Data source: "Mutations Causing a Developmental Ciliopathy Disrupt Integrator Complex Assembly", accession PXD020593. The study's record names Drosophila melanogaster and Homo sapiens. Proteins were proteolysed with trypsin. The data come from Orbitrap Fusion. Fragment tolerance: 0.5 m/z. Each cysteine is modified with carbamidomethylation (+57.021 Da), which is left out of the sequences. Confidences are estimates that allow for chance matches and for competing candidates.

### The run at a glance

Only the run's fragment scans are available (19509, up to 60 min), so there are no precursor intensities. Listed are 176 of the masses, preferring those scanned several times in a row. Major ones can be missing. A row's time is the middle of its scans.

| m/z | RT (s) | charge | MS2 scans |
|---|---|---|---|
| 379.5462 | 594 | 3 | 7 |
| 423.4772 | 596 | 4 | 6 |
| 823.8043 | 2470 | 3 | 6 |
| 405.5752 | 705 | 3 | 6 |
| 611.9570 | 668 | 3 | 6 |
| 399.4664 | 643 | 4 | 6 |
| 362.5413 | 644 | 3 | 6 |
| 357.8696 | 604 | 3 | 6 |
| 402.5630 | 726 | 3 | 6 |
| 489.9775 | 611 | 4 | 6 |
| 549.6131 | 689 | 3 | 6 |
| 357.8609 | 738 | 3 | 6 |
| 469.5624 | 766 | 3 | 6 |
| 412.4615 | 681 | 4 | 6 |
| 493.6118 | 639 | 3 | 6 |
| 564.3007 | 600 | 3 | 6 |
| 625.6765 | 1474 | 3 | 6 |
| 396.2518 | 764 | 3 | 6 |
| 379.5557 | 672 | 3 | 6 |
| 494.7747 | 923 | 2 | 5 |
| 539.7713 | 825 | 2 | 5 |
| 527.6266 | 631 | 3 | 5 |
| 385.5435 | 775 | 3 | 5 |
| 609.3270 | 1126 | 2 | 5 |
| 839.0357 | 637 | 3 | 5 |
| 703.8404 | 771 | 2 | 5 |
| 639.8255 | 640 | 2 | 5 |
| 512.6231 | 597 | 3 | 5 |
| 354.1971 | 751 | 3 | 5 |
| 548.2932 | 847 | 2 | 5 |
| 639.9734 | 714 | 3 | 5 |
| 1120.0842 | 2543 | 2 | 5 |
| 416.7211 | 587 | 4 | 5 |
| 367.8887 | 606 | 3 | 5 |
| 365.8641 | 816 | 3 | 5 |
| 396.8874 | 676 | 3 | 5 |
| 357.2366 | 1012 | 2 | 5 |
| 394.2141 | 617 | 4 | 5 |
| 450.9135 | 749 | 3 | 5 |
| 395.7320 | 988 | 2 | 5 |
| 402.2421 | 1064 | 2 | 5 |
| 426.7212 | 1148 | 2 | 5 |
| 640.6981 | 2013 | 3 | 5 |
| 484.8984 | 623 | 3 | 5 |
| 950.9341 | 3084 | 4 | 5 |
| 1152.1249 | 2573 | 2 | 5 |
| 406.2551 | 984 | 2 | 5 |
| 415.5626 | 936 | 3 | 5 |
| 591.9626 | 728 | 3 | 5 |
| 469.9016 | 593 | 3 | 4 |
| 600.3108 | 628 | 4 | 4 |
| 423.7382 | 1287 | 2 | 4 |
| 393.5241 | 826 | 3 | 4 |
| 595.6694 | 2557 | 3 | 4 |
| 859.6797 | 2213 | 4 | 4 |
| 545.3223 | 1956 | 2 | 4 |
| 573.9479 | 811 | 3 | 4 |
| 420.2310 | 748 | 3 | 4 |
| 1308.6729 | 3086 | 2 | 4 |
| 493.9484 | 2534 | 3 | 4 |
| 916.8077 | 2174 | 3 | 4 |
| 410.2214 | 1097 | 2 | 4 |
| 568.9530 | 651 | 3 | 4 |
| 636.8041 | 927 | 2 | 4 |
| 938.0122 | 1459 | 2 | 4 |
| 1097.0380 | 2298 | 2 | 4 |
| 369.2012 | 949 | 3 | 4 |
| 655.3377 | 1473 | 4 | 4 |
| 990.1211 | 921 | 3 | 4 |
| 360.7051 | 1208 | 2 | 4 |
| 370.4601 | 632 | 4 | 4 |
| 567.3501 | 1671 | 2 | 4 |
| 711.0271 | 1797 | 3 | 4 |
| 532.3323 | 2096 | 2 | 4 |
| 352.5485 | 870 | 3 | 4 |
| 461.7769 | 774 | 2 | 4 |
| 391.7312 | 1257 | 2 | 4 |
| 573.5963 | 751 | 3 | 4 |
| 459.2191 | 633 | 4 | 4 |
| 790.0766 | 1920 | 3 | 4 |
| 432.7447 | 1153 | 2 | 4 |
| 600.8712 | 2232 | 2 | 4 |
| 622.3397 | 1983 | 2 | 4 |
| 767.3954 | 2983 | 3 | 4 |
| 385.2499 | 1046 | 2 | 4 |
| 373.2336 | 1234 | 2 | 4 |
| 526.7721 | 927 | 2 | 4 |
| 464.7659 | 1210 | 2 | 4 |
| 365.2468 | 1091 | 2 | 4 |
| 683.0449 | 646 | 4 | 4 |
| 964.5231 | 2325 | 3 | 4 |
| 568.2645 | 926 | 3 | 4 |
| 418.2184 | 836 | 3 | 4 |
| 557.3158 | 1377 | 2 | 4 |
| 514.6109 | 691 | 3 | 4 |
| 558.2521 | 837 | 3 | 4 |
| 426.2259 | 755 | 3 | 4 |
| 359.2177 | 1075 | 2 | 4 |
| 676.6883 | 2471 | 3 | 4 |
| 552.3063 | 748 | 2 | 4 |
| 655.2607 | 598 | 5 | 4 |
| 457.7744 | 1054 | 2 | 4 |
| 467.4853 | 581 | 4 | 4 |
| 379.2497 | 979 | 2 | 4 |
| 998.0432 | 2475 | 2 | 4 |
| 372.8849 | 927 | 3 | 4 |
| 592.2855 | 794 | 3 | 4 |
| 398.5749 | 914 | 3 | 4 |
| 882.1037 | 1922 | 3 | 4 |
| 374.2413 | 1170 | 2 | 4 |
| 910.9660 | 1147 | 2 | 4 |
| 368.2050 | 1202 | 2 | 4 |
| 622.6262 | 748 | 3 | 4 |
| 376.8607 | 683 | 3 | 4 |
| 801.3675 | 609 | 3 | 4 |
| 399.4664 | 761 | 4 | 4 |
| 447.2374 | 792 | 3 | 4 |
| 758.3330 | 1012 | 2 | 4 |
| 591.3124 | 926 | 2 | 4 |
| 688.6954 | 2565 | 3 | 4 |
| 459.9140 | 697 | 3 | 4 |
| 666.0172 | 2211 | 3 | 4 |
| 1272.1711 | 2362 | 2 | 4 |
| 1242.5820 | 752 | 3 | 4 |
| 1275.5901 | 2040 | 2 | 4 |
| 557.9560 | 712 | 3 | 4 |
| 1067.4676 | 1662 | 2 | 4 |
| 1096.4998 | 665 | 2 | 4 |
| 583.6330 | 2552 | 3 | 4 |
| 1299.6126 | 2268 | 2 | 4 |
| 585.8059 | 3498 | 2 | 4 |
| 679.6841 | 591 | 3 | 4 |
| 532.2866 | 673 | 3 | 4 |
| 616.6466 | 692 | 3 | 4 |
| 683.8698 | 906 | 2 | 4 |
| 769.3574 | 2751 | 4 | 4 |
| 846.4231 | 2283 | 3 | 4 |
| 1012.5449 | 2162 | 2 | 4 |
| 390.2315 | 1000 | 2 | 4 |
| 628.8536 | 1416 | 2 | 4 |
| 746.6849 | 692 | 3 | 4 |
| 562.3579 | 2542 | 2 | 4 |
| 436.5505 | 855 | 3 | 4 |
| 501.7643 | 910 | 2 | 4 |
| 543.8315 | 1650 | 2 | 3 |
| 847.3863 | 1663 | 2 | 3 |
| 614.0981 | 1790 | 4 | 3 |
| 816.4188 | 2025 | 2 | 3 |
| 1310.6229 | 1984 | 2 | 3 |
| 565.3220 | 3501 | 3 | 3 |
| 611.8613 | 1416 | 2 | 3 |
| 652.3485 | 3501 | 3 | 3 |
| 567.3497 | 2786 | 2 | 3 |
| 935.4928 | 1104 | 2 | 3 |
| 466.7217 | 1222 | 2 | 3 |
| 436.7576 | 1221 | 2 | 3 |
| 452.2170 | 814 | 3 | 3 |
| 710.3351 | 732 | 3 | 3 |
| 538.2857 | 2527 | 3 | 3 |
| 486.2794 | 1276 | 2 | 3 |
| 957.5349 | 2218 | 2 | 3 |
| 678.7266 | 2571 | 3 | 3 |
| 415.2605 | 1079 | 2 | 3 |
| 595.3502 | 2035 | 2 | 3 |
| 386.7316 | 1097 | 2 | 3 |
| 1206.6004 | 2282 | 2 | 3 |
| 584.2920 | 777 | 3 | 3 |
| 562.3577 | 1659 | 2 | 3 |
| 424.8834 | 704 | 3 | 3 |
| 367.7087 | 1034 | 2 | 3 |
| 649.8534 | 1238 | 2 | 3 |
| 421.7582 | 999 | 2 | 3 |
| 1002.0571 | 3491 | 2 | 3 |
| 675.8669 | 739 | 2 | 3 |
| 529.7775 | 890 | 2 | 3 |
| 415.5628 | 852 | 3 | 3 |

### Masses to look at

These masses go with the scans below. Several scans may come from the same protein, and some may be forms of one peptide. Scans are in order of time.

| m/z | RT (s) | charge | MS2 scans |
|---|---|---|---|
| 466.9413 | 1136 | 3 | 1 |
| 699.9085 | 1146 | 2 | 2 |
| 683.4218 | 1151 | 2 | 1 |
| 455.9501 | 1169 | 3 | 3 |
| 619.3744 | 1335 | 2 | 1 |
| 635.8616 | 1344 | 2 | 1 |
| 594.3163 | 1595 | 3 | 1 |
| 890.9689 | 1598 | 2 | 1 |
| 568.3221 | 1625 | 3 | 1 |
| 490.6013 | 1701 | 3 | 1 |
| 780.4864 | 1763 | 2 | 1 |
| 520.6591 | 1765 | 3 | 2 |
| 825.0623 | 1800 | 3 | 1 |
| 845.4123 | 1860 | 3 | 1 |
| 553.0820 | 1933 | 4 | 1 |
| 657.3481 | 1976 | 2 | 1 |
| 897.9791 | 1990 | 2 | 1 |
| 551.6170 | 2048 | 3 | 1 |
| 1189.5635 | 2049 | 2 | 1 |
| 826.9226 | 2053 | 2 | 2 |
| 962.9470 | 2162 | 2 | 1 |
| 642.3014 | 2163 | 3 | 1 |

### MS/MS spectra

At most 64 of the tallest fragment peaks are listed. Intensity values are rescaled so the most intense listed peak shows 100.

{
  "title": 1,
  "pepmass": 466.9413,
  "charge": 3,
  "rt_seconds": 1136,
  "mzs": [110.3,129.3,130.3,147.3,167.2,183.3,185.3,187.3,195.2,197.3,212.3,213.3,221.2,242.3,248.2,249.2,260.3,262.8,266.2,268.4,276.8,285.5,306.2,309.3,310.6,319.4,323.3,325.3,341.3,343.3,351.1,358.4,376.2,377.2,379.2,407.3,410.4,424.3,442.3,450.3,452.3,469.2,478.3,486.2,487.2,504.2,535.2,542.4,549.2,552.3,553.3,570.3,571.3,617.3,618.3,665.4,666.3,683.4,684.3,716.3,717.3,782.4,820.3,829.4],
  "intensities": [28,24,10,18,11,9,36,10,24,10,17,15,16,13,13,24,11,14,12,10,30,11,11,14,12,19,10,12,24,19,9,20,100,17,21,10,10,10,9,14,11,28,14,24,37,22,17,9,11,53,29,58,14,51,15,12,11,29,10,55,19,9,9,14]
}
Rank 1: KVLQTLVIQHGY
Posterior probability: 0.99
Protein: Integrator complex subunit 1 (IntS1, Q9W1C5, Drosophila melanogaster)
Matched peaks: 376.2 is y3, 570.3 is b5, 716.3 is y6, 552.3 is b5-H2O, 617.3 is y5, 487.2 is y4-NH3, 683.4 is b6, 469.2 is b4, 486.2 is y4-H2O, 341.3 is b3, 504.2 is y4, 717.3 is y6 M+1, 377.2 is y3 M+1, 618.3 is y5 M+1, 571.3 is b5 M+1, 309.3 is y5^2, 829.4 is y7, 665.4 is b6-H2O, 452.3 is b4-NH3, 684.3 is b6 M+1, 782.4 is b7, 542.4 is a5

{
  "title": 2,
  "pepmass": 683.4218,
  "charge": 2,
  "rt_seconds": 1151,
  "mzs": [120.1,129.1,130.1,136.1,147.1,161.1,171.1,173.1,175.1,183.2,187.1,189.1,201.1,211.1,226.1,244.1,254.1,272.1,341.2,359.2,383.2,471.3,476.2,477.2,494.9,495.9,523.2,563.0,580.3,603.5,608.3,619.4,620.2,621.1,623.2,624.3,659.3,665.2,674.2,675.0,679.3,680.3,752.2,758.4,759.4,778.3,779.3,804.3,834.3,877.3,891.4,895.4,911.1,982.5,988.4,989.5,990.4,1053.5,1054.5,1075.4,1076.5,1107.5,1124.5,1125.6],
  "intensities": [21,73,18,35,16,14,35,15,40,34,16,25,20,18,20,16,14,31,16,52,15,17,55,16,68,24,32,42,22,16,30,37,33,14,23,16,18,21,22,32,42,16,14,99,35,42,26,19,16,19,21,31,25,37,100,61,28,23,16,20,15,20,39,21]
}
Rank 1: KLAASHPLLFLR
Posterior probability: 0.99
Protein: Integrator complex subunit 1 (IntS1, Q9W1C5, Drosophila melanogaster)
Matched peaks: 758.4 is y6, 563.0 is y10^2, 175.1 is y1, 1124.5 is y10, 619.4 is y11^2, 982.5 is y8, 759.4 is y6 M+1, 895.4 is y7, 608.3 is b6, 1053.5 is y9, 580.3 is a6, 674.2 is precursor-H2O^2, 120.1 is imm. F, 1125.6 is y10 M+1, 471.3 is b5, 1054.5 is y9 M+1

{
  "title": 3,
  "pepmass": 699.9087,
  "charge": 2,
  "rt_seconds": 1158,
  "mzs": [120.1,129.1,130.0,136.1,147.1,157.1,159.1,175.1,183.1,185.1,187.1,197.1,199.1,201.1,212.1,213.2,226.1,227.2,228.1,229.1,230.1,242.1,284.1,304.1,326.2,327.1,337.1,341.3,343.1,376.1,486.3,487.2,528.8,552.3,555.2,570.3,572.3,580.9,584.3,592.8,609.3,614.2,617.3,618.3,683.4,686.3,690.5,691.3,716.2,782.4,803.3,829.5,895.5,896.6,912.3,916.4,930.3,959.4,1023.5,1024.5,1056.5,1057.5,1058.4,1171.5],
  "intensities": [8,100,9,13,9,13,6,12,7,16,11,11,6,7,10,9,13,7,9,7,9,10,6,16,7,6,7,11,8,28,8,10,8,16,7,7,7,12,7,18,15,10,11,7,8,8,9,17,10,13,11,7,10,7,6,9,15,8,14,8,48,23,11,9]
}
Same neutral mass as scan 1, at another charge and at about the same time. Shared peaks include scan 1's b3, b5, b6, b7, y3, y5, y6 and y7.
Rank 1: KVLQTLVIQHGY
Posterior probability: 0.99
Protein: Integrator complex subunit 1 (IntS1, Q9W1C5, Drosophila melanogaster)
Matched peaks: 376.1 is y3, 552.3 is b5-H2O, 930.3 is y8, 609.3 is b11^2, 1023.5 is b9, 782.4 is b7, 136.1 is imm. Y, 580.9 is b10^2, 617.3 is y5, 341.3 is b3, 895.5 is b8, 716.2 is y6, 487.2 is y4-NH3, 228.1 is b2, 1171.5 is y10, 1024.5 is b9 M+1, 683.4 is b6, 570.3 is b5, 829.5 is y7, 896.6 is b8 M+1

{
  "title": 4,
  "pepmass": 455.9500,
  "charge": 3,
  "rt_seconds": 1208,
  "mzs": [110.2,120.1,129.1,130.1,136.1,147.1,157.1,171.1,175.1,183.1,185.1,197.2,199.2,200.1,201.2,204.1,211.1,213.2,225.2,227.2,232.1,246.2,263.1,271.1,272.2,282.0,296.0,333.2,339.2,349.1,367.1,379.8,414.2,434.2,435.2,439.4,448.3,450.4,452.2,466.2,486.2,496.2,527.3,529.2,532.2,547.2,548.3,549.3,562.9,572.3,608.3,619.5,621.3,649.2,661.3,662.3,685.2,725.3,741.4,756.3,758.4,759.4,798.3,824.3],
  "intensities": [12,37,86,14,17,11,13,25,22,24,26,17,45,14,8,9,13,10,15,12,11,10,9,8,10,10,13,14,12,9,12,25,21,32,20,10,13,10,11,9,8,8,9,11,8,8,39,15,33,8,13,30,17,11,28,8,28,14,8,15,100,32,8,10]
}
Same neutral mass as scan 2, at another charge. Recurring here: scan 2's b6, y1, y6, y10^2 and y11^2.
Rank 1: KLAASHPLLFLR
Posterior probability: 0.99
Protein: Integrator complex subunit 1 (IntS1, Q9W1C5, Drosophila melanogaster)
Matched peaks: 758.4 is y6, 548.3 is y4, 120.1 is imm. F, 562.9 is y10^2, 759.4 is y6 M+1, 619.5 is y11^2, 661.3 is y5, 379.8 is y6^2, 175.1 is y1, 435.2 is y3, 549.3 is y4 M+1, 448.3 is y7^2, 608.3 is b6, 157.1 is y1-H2O or b3^2, 367.1 is b4-NH3, 527.3 is y9^2, 466.2 is b9^2, 662.3 is y5 M+1, 271.1 is y2-NH3

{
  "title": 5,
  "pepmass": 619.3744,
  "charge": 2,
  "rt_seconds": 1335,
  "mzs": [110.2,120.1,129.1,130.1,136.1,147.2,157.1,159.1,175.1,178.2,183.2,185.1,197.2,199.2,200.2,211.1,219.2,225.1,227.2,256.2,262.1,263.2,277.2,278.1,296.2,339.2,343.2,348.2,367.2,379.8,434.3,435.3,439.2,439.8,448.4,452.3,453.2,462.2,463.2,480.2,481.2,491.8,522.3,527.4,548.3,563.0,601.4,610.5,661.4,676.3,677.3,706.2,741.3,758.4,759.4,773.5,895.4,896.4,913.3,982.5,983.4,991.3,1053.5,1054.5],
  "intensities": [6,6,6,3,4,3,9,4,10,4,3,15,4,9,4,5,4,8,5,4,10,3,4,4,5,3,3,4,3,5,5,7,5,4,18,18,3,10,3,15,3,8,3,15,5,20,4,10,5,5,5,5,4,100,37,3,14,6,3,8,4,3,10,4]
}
Against scan 4, this peptide measures about 128.09 Da lighter. Shared peaks include scan 4's y1, y3, y4, y5, y6, y7^2, y9^2 and y10^2. Shifted by that mass: that scan's b6 to 480.2 (b5 here).
Rank 1: LAASHPLLFLR
Posterior probability: 0.99
Protein: Integrator complex subunit 1 (IntS1, Q9W1C5, Drosophila melanogaster)
Matched peaks: 758.4 is y6, 759.4 is y6 M+1, 563.0 is y10^2, 452.3 is a5, 448.4 is y7^2, 185.1 is b2, 527.4 is y9^2, 480.2 is b5, 895.4 is y7, 1053.5 is y9, 462.2 is b5-H2O, 175.1 is y1, 610.5 is precursor-H2O^2, 157.1 is a2 or y1-H2O, 982.5 is y8, 435.3 is y3, 120.1 is imm. F, 896.4 is y7 M+1, 548.3 is y4, 661.4 is y5, 1054.5 is y9 M+1, 256.2 is b3, 983.4 is y8 M+1, 741.3 is y6-NH3, 481.2 is b5 M+1, 463.2 is b5-H2O M+1, 343.2 is b4

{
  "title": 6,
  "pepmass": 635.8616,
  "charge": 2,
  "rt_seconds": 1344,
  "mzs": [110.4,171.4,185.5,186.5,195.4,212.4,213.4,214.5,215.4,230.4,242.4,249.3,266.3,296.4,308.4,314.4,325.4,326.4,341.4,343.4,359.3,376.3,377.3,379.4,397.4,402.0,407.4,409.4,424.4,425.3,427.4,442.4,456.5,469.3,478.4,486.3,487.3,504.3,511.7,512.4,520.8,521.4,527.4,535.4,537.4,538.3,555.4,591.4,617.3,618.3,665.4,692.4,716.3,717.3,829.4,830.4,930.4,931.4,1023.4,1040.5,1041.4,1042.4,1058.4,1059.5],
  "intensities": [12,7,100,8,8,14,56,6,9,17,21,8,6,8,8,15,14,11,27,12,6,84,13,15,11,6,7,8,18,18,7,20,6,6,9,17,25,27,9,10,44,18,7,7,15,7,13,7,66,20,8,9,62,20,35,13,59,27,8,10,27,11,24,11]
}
Relative to scan 1, the neutral mass is about 128.09 Da lighter. Shared peaks include that scan's y3, y4, y5, y6 and y7. Shifted by that mass: scan 1's b3 to 213.4 (b2 here), b4 to 341.4 (b3 here), b5 to 442.4 (b4 here), b6 to 555.4 (b5 here).
Rank 1: VLQTLVIQHGY
Posterior probability: 0.99
Protein: Integrator complex subunit 1 (IntS1, Q9W1C5, Drosophila melanogaster)
Matched peaks: 185.5 is a2, 376.3 is y3, 617.3 is y5, 716.3 is y6, 930.4 is y8, 213.4 is b2, 520.8 is y9-H2O^2, 829.4 is y7, 504.3 is y4, 341.4 is b3, 931.4 is y8 M+1, 487.3 is y4-NH3, 1058.4 is y9, 717.3 is y6 M+1, 442.4 is b4, 618.3 is y5 M+1, 424.4 is b4-H2O, 486.3 is y4-H2O, 537.4 is b5-H2O, 830.4 is y7 M+1, 377.3 is y3 M+1, 555.4 is b5, 1059.5 is y9 M+1, 195.4 is b2-H2O, 527.4 is a5

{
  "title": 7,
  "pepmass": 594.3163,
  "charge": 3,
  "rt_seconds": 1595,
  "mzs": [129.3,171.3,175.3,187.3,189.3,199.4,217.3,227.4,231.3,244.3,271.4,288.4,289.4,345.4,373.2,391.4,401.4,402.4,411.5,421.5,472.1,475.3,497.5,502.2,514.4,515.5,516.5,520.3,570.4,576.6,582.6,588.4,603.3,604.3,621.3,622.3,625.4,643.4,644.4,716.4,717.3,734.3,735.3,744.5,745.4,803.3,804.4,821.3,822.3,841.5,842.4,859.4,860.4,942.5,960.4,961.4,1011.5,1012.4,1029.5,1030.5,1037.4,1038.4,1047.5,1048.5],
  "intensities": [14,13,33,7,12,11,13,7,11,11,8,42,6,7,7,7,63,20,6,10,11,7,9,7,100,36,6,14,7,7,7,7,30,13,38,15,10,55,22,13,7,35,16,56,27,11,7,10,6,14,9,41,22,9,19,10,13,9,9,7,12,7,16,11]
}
Rank 1: KDFETLSTDTELLLR
Posterior probability: 0.99
Protein: Integrator complex subunit 1 (IntS1, Q9W1C5, Drosophila melanogaster)
Matched peaks: 514.4 is y4, 401.4 is y3, 744.5 is y6, 643.4 is y5, 288.4 is y2, 859.4 is y7, 621.3 is b5, 515.5 is y4 M+1, 734.3 is b6, 175.3 is y1, 603.3 is b5-H2O, 745.4 is y6 M+1, 860.4 is y7 M+1, 644.4 is y5 M+1, 402.4 is y3 M+1, 960.4 is y8, 735.3 is b6 M+1, 1047.5 is y9, 622.3 is b5 M+1, 520.3 is b4, 716.4 is b6-H2O, 1037.4 is b9, 1048.5 is y9 M+1, 244.3 is b2, 821.3 is b7, 961.4 is y8 M+1, 625.4 is y5-H2O or b11-H2O^2, 1038.4 is b9 M+1, 502.2 is b4-H2O, 588.4 is precursor-H2O^3, 391.4 is b3, 822.3 is b7 M+1, 411.5 is b7^2

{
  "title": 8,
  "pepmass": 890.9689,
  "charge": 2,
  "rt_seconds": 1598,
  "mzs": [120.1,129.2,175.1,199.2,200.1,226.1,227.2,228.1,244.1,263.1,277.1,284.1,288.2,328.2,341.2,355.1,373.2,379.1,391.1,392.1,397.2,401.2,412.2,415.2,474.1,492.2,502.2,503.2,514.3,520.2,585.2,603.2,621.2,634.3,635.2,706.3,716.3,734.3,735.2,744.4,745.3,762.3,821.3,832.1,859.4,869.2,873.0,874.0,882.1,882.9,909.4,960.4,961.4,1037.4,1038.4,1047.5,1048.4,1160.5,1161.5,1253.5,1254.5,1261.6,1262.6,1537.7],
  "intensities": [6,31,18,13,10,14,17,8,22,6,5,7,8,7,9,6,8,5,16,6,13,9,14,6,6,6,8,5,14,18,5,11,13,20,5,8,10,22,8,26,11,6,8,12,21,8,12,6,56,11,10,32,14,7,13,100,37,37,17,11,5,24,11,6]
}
The same neutral mass as scan 7, at another charge and at about the same time. The peaks in common include scan 7's y1, y2, y3, y4, y6, y7, y8 and y9.
Rank 1: KDFETLSTDTELLLR
Posterior probability: 0.99
Protein: Integrator complex subunit 1 (IntS1, Q9W1C5, Drosophila melanogaster)
Matched peaks: 1047.5 is y9, 882.1 is precursor-H2O^2, 1160.5 is y10, 1048.4 is y9 M+1, 960.4 is y8, 744.4 is y6, 1261.6 is y11, 244.1 is b2, 734.3 is b6, 859.4 is y7, 634.3 is b11^2, 520.2 is b4, 175.1 is y1, 1161.5 is y10 M+1, 227.2 is b2-NH3, 391.1 is b3, 226.1 is b2-H2O, 961.4 is y8 M+1, 514.3 is y4, 621.2 is b5, 745.3 is y6 M+1, 603.2 is b5-H2O, 1262.6 is y11 M+1, 716.3 is b6-H2O, 401.2 is y3, 373.2 is b3-H2O, 735.2 is b6 M+1, 288.2 is y2, 706.3 is a6, 502.2 is b4-H2O, 821.3 is b7, 1037.4 is b9, 392.1 is b3 M+1, 492.2 is a4, 1537.7 is y13, 120.1 is imm. F

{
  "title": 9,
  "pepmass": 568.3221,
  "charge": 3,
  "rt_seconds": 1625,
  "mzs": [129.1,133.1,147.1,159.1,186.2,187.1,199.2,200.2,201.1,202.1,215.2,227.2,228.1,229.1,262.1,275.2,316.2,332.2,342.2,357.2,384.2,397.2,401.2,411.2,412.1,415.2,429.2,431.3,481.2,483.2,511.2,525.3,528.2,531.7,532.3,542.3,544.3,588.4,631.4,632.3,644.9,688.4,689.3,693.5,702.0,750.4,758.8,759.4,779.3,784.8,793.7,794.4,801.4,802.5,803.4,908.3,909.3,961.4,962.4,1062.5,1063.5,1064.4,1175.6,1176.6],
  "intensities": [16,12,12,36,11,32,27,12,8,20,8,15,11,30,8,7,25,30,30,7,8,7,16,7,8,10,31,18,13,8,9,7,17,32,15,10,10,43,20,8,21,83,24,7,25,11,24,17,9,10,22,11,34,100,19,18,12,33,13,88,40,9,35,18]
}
Rank 1: VSNNLITCLGSLVGKK
Posterior probability: 0.99
Protein: Integrator complex subunit 1 (IntS1, Q9W1C5, Drosophila melanogaster)
Matched peaks: 802.5 is y15^2, 1062.5 is y10, 688.4 is y7, 588.4 is y11^2, 1063.5 is y10 M+1, 159.1 is a2, 1175.6 is y11, 801.4 is y8, 961.4 is y9, 187.1 is b2, 531.7 is y10^2, 332.2 is y3, 702.0 is y13^2, 316.2 is y6^2, 758.8 is y14^2, 689.3 is y7 M+1, 644.9 is y12^2, 631.4 is y6, 431.3 is y4, 1176.6 is y11 M+1, 528.2 is b5, 401.2 is y8^2, 481.2 is y9^2, 962.4 is y9 M+1, 147.1 is y1, 415.2 is b4, 544.3 is y5, 779.3 is b15^2, 511.2 is b5-NH3, 632.3 is y6 M+1, 397.2 is b4-H2O, 275.2 is y2

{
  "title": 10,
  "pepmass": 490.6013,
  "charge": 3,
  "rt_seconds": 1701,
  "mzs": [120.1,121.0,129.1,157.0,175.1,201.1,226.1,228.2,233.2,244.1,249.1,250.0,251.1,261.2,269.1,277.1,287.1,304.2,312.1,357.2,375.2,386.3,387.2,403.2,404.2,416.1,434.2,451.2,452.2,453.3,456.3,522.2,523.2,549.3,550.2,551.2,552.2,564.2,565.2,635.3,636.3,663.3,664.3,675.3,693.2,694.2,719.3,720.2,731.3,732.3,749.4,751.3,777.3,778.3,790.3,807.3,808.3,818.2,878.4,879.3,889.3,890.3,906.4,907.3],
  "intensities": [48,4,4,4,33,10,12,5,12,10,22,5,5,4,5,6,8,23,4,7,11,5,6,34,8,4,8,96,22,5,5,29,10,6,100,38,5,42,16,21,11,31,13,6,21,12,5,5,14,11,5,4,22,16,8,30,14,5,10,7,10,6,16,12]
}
Rank 1: RFVFINELFER
Posterior probability: 0.99
Protein: Integrator complex subunit 1 (IntS1, Q9W1C5, Drosophila melanogaster)
Matched peaks: 550.2 is b4, 451.2 is y3, 120.1 is imm. F, 564.2 is y4, 551.2 is b4 M+1, 403.2 is b3, 175.1 is y1, 663.3 is b5, 807.3 is y6, 522.2 is a4, 304.2 is y2 or b2, 452.2 is y3 M+1, 777.3 is b6, 693.2 is y5, 906.4 is b7, 565.2 is y4 M+1, 808.3 is y6 M+1, 664.3 is b5 M+1, 694.2 is y5 M+1, 226.1 is y3^2, 375.2 is a3, 790.3 is y6-NH3, 434.2 is y3-NH3, 287.1 is b2-NH3 or y2-NH3, 675.3 is y5-H2O, 157.0 is y1-H2O

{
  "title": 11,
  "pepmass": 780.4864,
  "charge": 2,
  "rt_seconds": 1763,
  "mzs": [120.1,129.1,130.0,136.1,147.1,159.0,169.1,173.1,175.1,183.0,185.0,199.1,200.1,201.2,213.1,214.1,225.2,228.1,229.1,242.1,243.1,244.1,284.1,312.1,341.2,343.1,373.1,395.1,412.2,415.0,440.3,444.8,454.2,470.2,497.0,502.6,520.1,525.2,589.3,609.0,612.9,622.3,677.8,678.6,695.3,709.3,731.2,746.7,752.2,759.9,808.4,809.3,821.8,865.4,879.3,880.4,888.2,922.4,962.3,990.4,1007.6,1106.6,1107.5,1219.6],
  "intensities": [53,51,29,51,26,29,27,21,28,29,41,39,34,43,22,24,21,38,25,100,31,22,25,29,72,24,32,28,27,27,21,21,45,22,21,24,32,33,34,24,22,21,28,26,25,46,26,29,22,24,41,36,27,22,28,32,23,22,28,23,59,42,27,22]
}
Rank 1: LQVLVQAVALLQHK
Posterior probability: 0.99
Protein: Integrator complex subunit 1 (IntS1, Q9W1C5, Drosophila melanogaster)
Matched peaks: 242.1 is b2, 341.2 is b3, 1007.6 is y9, 129.1 is y1-H2O, 709.3 is y6, 454.2 is b4, 1106.6 is y10, 808.4 is y7, 525.2 is y4, 395.1 is y3-NH3, 412.2 is y3, 1107.5 is y10 M+1, 147.1 is y1, 284.1 is y2, 214.1 is a2, 1219.6 is y11, 922.4 is b9, 225.2 is b2-NH3, 440.3 is y8^2

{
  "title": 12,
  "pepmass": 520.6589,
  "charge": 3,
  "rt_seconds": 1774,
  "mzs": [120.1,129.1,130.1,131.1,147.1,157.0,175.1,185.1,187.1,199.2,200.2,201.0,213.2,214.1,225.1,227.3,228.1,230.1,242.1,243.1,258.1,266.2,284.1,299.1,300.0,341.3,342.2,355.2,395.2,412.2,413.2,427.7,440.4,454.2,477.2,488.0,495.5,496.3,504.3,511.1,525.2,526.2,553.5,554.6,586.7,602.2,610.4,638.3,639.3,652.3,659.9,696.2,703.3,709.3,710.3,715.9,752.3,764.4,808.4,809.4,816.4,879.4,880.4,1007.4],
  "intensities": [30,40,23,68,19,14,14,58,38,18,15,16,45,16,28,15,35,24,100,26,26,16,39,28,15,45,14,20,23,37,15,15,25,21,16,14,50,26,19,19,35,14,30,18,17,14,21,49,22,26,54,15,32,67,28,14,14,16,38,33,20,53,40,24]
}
The same neutral mass as scan 11, at another charge and at about the same time. Shared peaks include that scan's b4, y1, y2, y3, y4, y6, y7 and y9.
Rank 1: LQVLVQAVALLQHK
Posterior probability: 0.99
Protein: Integrator complex subunit 1 (IntS1, Q9W1C5, Drosophila melanogaster)
Matched peaks: 242.1 is b2, 709.3 is y6, 659.9 is y12^2, 879.4 is y8, 638.3 is y5, 341.3 is b3 or b6^2, 129.1 is y1-H2O, 284.1 is y2, 808.4 is y7, 412.2 is y3, 525.2 is y4, 710.3 is y6 M+1, 225.1 is b2-NH3, 440.4 is y8^2 or y12^3, 1007.4 is y9, 639.3 is y5 M+1, 454.2 is b4, 610.4 is y11^2, 355.2 is y6^2, 504.3 is y9^2, 147.1 is y1, 752.3 is b7, 526.2 is y4 M+1

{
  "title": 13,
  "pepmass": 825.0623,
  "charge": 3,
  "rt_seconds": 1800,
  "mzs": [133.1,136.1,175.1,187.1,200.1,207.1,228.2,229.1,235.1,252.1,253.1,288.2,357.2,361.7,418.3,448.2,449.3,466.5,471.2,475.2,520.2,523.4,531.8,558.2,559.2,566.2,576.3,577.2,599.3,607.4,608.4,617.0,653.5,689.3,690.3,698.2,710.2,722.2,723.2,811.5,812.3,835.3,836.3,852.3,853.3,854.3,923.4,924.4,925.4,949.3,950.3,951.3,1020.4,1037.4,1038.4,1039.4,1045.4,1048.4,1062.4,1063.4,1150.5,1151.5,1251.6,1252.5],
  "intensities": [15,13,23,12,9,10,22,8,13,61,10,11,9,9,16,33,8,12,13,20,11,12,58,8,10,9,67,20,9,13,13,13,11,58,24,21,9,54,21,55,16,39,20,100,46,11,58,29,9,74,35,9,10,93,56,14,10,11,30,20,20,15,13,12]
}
Rank 1: HNPGNSDINLCTLNAYIQCLR
Posterior probability: 0.99
Protein: Integrator complex subunit 1 (IntS1, Q9W1C5, Drosophila melanogaster)
Matched peaks: 852.3 is y6, 1037.4 is y8, 949.3 is b9, 576.3 is y4, 252.1 is b2, 531.8 is b10^2, 923.4 is y7, 689.3 is y5, 1038.4 is y8 M+1, 811.5 is b15^2, 722.2 is b7, 853.3 is y6 M+1, 835.3 is b8, 950.3 is b9 M+1, 448.2 is y3, 1062.4 is b10, 924.4 is y7 M+1, 690.3 is y5 M+1, 175.1 is b3^2 or y1, 723.2 is b7 M+1, 1150.5 is y9, 836.3 is b8 M+1, 475.2 is b9^2, 577.2 is y4 M+1, 1063.4 is b10 M+1, 418.3 is b8^2, 1151.5 is y9 M+1, 1251.6 is y10, 136.1 is imm. Y, 1252.5 is y10 M+1, 520.2 is b5, 288.2 is y2, 559.2 is y4-NH3, 1020.4 is y8-NH3, 361.7 is b7^2, 449.3 is y3 M+1, 558.2 is y4-H2O

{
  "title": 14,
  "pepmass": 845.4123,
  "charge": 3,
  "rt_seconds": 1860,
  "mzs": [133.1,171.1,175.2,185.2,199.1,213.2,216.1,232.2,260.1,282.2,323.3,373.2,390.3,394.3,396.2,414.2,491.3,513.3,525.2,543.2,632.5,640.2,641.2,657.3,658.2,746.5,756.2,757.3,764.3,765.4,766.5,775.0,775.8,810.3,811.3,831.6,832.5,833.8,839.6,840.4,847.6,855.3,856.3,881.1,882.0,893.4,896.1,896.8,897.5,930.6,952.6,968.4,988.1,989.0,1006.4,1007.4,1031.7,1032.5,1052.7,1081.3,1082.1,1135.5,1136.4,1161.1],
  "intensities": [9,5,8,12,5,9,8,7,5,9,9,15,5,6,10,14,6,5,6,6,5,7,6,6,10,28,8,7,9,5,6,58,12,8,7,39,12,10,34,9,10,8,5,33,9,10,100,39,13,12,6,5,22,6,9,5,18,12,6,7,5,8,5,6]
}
Rank 1: QSNTEDVVLGPMQELECLTSKR
Posterior probability: 0.99
Protein: Integrator complex subunit 1 (IntS1, Q9W1C5, Drosophila melanogaster)
Matched peaks: 775.0 is y13^2, 831.6 is y14^2, 839.6 is precursor-H2O^3, 881.1 is y15^2, 746.5 is y12^2, 988.1 is y17^2, 373.2 is y3-NH3, 414.2 is b4-NH3, 930.6 is y16^2, 658.2 is b6-NH3, 893.4 is y7, 1006.4 is y8, 764.3 is y6, 175.2 is y1, 216.1 is b2, 756.2 is b7-H2O or b14-H2O^2, 855.3 is b8-H2O, 1135.5 is y9, 1052.7 is y18^2, 491.3 is y4, 657.3 is b6-H2O, 543.2 is b5-NH3, 1007.4 is y8 M+1, 390.3 is y3, 1136.4 is y9 M+1, 765.4 is y6 M+1, 199.1 is b2-NH3, 632.5 is y10^2

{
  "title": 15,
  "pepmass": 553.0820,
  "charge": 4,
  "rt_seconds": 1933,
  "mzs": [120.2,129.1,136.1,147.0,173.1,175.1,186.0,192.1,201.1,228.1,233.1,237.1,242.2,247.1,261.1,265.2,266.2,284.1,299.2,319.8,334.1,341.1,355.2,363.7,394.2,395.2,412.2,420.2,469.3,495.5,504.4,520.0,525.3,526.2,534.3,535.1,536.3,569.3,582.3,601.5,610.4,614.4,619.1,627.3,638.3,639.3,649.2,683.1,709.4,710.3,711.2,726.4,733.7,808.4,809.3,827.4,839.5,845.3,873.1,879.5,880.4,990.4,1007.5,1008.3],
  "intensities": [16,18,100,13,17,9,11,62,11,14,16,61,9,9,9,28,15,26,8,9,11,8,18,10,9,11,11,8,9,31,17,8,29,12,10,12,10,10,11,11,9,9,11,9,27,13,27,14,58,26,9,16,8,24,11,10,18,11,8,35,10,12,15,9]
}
Relative to scan 11, this peptide measures about 649.34 Da heavier. Recurring here: scan 11's y1, y2, y3, y4, y6, y7 and y9.
Rank 1: YTSLGKLQVLVQAVALLQHK
Posterior probability: 0.99
Protein: Integrator complex subunit 1 (IntS1, Q9W1C5, Drosophila melanogaster)
Matched peaks: 136.1 is imm. Y, 237.1 is a2, 709.4 is y6, 879.5 is y8, 525.3 is y4, 638.3 is y5, 710.3 is y6 M+1, 284.1 is y2, 808.4 is y7, 129.1 is y1-H2O, 355.2 is y6^2, 504.4 is y9^2, 1007.5 is y9, 639.3 is y5 M+1, 147.0 is y1, 526.2 is y4 M+1, 809.3 is y7 M+1, 334.1 is b3-H2O, 412.2 is y3, 880.4 is y8 M+1, 247.1 is b2-H2O, 394.2 is y3-H2O, 319.8 is y5^2, 610.4 is y11^2, 1008.3 is y9 M+1, 873.1 is y16^2

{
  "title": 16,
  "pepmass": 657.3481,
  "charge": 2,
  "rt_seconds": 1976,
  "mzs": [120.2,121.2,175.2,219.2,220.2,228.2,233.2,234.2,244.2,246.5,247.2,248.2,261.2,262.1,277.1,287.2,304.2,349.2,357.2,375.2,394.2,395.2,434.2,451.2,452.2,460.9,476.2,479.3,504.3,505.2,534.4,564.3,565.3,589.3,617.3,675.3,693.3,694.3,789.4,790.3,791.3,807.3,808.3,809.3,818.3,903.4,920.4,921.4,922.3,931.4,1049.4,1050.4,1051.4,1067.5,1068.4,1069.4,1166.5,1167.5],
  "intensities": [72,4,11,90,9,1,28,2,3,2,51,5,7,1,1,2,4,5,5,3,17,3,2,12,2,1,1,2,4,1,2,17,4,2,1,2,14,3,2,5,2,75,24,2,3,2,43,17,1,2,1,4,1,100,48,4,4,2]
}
Compared with scan 10, the neutral mass is about 156.10 Da lighter. Recurring here: that scan's y1, y3, y4, y5 and y6. Shifted by that mass: scan 10's b3 to 247.2 (b2 here), b4 to 394.2 (b3 here).
Rank 1: FVFINELFER
Posterior probability: 0.99
Protein: Integrator complex subunit 1 (IntS1, Q9W1C5, Drosophila melanogaster)
Matched peaks: 1067.5 is y8, 219.2 is a2, 807.3 is y6, 247.2 is b2, 1068.4 is y8 M+1, 920.4 is y7, 808.3 is y6 M+1, 921.4 is y7 M+1, 564.3 is y4, 394.2 is b3, 693.3 is y5, 451.2 is y3, 175.2 is y1, 790.3 is y6-NH3, 565.3 is y4 M+1, 304.2 is y2, 1050.4 is y8-NH3, 1166.5 is y9, 694.3 is y5 M+1, 395.2 is b3 M+1, 434.2 is y3-NH3, 479.3 is a4, 452.2 is y3 M+1, 1167.5 is y9 M+1, 791.3 is y6-NH3 M+1, 1051.4 is y8-NH3 M+1

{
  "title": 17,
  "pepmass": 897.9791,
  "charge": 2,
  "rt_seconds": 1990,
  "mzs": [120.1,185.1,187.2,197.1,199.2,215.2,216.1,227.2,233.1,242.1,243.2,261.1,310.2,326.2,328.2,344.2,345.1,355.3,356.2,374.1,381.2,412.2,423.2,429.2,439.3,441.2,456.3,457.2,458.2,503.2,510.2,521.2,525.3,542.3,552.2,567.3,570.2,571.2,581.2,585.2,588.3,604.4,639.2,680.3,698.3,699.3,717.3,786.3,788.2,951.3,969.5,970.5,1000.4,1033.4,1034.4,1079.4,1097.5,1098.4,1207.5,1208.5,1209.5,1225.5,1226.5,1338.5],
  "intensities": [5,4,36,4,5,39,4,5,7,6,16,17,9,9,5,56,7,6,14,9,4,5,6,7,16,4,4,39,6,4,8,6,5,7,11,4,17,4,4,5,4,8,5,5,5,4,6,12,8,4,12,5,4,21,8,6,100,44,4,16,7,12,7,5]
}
Rank 1: TLELLQPTIFEEAYK
Posterior probability: 0.99
Protein: Integrator complex subunit 1 (IntS1, Q9W1C5, Drosophila melanogaster)
Matched peaks: 1097.5 is y9, 344.2 is b3, 1098.4 is y9 M+1, 457.2 is b4, 215.2 is b2, 187.2 is a2, 570.2 is b5, 439.3 is b4-H2O, 1208.5 is y10-NH3, 786.3 is y6, 1225.5 is y10, 552.2 is b5-H2O, 326.2 is b3-H2O, 310.2 is y2, 604.4 is y10-H2O^2, 510.2 is y4, 542.3 is a5, 1209.5 is y10-NH3 M+1, 1226.5 is y10 M+1, 429.2 is a4, 458.2 is b4 M+1, 1079.4 is y9-H2O, 639.2 is y5, 680.3 is b6-H2O, 698.3 is b6, 120.1 is imm. F, 381.2 is y3, 1207.5 is y10-H2O, 197.1 is b2-H2O, 1000.4 is y8, 571.2 is b5 M+1

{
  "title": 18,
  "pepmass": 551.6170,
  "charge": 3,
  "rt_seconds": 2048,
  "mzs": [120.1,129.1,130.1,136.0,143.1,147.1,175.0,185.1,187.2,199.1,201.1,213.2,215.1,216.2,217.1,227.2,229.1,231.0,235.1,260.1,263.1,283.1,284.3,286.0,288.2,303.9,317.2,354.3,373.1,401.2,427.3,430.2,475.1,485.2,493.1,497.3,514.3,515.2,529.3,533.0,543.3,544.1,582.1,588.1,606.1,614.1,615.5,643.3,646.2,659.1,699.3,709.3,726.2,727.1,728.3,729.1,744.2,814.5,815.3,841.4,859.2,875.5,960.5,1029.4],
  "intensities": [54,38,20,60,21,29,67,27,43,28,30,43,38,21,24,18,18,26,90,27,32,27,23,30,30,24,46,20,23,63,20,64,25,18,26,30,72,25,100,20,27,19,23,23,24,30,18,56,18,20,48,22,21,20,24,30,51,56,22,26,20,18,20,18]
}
Compared with scan 8, the neutral mass is about 128.09 Da lighter. Shared peaks include scan 8's y1, y2, y3, y4, y6 and y8. Moved by the same mass: scan 8's b3 to 263.1 (b2 here), b5 to 493.1 (b4 here), b6 to 606.1 (b5 here).
Rank 1: DFETLSTDTELLLR
Posterior probability: 0.99
Protein: Integrator complex subunit 1 (IntS1, Q9W1C5, Drosophila melanogaster)
Matched peaks: 235.1 is a2, 514.3 is y4, 175.0 is y1, 430.2 is y7^2, 401.2 is y3, 643.3 is y5, 120.1 is imm. F, 744.2 is y6, 263.1 is b2, 288.2 is y2, 201.1 is y3^2, 493.1 is b4, 841.4 is y7-H2O, 475.1 is b4-H2O, 515.2 is y4 M+1, 606.1 is b5, 588.1 is b5-H2O, 960.5 is y8

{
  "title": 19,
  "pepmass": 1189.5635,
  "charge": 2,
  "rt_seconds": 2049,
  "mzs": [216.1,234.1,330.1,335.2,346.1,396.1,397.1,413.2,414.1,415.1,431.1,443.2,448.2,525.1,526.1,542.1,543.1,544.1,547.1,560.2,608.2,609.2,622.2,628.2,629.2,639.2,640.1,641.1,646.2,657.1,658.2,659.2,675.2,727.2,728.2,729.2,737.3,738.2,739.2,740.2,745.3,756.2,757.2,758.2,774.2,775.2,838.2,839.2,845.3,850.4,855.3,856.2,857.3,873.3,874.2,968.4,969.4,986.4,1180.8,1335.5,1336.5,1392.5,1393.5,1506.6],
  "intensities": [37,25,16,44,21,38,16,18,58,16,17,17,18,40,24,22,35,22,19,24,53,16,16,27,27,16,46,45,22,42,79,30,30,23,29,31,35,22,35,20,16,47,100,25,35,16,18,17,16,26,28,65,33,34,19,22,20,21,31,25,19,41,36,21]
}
Compared with scan 14, the neutral mass is about 156.10 Da lighter. Shared peaks include that scan's b2. Shifted by that mass: that scan's y3 to 234.1 (y2 here), y4 to 335.2 (y3 here), y6 to 608.2 (y5 here), y7 to 737.3 (y6 here), y8 to 850.4 (y7 here).
Rank 1: QSNTEDVVLGPMQELECLTSK
Posterior probability: 0.99
Protein: Integrator complex subunit 1 (IntS1, Q9W1C5, Drosophila melanogaster)
Matched peaks: 757.2 is b7-NH3, 658.2 is b6-NH3, 856.2 is b8-NH3, 414.1 is b4-NH3, 608.2 is y5, 756.2 is b7-H2O, 335.2 is y3, 657.1 is b6-H2O, 1392.5 is y12, 216.1 is b2, 1393.5 is y12 M+1, 543.1 is b5-NH3, 774.2 is b7, 737.3 is y6, 873.3 is b8, 857.3 is b8-NH3 M+1, 1180.8 is precursor-H2O^2, 675.2 is b6, 659.2 is b6-NH3 M+1, 855.3 is b8-H2O, 850.4 is y7, 758.2 is b7-NH3 M+1, 1335.5 is y11, 234.1 is y2, 560.2 is b5, 542.1 is b5-H2O, 968.4 is b9-H2O, 986.4 is b9, 1336.5 is y11 M+1, 874.2 is b8 M+1, 448.2 is y4, 413.2 is b4-H2O, 431.1 is b4, 415.1 is b4-NH3 M+1, 609.2 is y5 M+1, 775.2 is b7 M+1, 330.1 is b3, 845.3 is a8

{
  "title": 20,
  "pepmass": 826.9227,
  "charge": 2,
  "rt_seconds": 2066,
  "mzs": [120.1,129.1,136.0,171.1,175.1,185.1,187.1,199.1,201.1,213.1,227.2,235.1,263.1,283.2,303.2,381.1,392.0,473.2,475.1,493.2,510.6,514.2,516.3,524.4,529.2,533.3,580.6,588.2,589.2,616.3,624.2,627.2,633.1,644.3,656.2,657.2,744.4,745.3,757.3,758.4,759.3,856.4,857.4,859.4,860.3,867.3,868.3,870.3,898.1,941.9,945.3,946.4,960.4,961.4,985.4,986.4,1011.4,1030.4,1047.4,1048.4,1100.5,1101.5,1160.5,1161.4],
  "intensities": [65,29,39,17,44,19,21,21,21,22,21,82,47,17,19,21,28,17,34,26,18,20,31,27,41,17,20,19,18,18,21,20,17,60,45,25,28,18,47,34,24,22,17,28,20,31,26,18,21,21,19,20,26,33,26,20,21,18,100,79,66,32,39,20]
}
Same neutral mass as scan 18, at another charge and at about the same time. Recurring here: scan 18's b2, b4, y1, y4, y6 and y8.
Rank 1: DFETLSTDTELLLR
Posterior probability: 0.99
Protein: Integrator complex subunit 1 (IntS1, Q9W1C5, Drosophila melanogaster)
Matched peaks: 1047.4 is y9, 235.1 is a2, 1048.4 is y9 M+1, 120.1 is imm. F, 263.1 is b2, 175.1 is y1, 1160.5 is y10, 475.1 is b4-H2O, 744.4 is y6, 392.0 is b3, 859.4 is y7, 524.4 is y9^2, 493.2 is b4, 960.4 is y8, 1161.4 is y10 M+1, 514.2 is y4, 588.2 is b5-H2O, 745.3 is y6 M+1, 1030.4 is y9-NH3

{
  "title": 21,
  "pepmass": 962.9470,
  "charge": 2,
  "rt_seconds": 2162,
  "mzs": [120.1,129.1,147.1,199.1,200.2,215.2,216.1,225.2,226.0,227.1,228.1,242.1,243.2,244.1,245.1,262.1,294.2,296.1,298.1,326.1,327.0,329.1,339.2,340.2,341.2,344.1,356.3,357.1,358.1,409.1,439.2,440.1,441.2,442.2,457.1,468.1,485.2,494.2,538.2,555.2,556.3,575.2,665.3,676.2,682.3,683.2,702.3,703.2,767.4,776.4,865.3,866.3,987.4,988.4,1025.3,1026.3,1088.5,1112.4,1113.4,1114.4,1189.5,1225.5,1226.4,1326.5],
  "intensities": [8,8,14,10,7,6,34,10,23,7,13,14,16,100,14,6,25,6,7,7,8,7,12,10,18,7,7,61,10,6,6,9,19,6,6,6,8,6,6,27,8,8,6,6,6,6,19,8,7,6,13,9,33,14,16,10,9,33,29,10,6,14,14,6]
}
Rank 1: NEIQNTLSCYFNFFK
Posterior probability: 0.99
Protein: Integrator complex subunit 1 (IntS1, Q9W1C5, Drosophila melanogaster)
Matched peaks: 244.1 is b2, 357.1 is b3, 216.1 is a2, 1112.4 is y8, 1113.4 is y8 M+1, 555.2 is y4, 294.2 is y2, 226.0 is b2-H2O, 441.2 is y3, 702.3 is y5, 1025.3 is y7, 1225.5 is y9, 1226.4 is y9 M+1, 147.1 is y1, 865.3 is y6, 339.2 is b3-H2O, 1026.3 is y7 M+1, 358.1 is b3 M+1, 866.3 is y6 M+1, 556.3 is y4 M+1, 703.2 is y5 M+1, 129.1 is y1-H2O, 485.2 is b4, 120.1 is imm. F, 329.1 is a3, 683.2 is b6-NH3, 442.2 is y3 M+1, 538.2 is y4-NH3, 1326.5 is y10, 468.1 is b4-NH3, 682.3 is b6-H2O, 457.1 is a4

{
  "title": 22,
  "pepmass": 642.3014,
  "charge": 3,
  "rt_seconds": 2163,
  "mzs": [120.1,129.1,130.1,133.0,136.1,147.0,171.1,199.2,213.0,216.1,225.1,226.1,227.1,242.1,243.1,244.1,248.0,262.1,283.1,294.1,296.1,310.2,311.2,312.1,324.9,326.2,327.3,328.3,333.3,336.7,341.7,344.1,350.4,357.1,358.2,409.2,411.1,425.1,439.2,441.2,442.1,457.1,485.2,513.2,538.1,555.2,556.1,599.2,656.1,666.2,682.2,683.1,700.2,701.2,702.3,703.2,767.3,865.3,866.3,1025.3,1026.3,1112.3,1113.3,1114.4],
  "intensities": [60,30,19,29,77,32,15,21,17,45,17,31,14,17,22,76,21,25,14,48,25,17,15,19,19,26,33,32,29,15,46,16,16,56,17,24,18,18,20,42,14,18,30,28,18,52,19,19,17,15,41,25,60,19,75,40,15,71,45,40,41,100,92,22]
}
The same neutral mass as scan 21, in a different charge state and at about the same time. The peaks in common include scan 21's y1, y2, y3, y4, y5, y6, y7 and y8.
Rank 1: NEIQNTLSCYFNFFK
Posterior probability: 0.99
Protein: Integrator complex subunit 1 (IntS1, Q9W1C5, Drosophila melanogaster)
Matched peaks: 1112.3 is y8, 136.1 is imm. Y, 244.1 is b2, 702.3 is y5, 865.3 is y6, 700.2 is b6, 120.1 is imm. F, 357.1 is b3, 555.2 is y4, 294.1 is y2, 866.3 is y6 M+1, 216.1 is a2, 441.2 is y3, 682.2 is b6-H2O, 1025.3 is y7, 703.2 is y5 M+1, 147.0 is y1, 226.1 is b2-H2O, 129.1 is y1-H2O, 485.2 is b4, 513.2 is y7^2, 701.2 is b6 M+1, 556.1 is y4 M+1, 599.2 is b5, 538.1 is y4-NH3, 358.2 is b3 M+1, 442.1 is y3 M+1

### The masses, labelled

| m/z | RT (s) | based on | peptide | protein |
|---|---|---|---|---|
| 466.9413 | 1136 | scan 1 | KVLQTLVIQHGY | IntS1 |
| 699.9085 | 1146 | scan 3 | KVLQTLVIQHGY | IntS1 |
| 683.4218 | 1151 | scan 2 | KLAASHPLLFLR | IntS1 |
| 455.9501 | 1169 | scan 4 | KLAASHPLLFLR | IntS1 |
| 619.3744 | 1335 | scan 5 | LAASHPLLFLR | IntS1 |
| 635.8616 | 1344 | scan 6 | VLQTLVIQHGY | IntS1 |
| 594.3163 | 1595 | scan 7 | KDFETLSTDTELLLR | IntS1 |
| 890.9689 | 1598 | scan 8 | KDFETLSTDTELLLR | IntS1 |
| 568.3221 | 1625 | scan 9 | VSNNLITCLGSLVGKK | IntS1 |
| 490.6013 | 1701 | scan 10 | RFVFINELFER | IntS1 |
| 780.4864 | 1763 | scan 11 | LQVLVQAVALLQHK | IntS1 |
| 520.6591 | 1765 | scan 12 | LQVLVQAVALLQHK | IntS1 |
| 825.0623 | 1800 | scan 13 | HNPGNSDINLCTLNAYIQCLR | IntS1 |
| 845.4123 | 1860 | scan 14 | QSNTEDVVLGPMQELECLTSKR | IntS1 |
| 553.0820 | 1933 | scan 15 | YTSLGKLQVLVQAVALLQHK | IntS1 |
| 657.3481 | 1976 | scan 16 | FVFINELFER | IntS1 |
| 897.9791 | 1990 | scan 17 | TLELLQPTIFEEAYK | IntS1 |
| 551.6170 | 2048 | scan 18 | DFETLSTDTELLLR | IntS1 |
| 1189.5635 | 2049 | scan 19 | QSNTEDVVLGPMQELECLTSK | IntS1 |
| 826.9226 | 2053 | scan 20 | DFETLSTDTELLLR | IntS1 |
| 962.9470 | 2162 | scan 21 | NEIQNTLSCYFNFFK | IntS1 |
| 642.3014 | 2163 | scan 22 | NEIQNTLSCYFNFFK | IntS1 |

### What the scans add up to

- Scans 1, 2, 3, 4, 5, 6, 7, 8, 9, 10, 11, 12, 13, 14, 15, 16, 17, 18, 19, 20, 21 and 22: 16 peptides of Integrator complex subunit 1 (IntS1, Q9W1C5, Drosophila melanogaster). These scans cover residues 1660-1701, 1736-1765, 1813-1832, 1916-1947, 1973-1993 and 2042-2053 of its 2053 residues.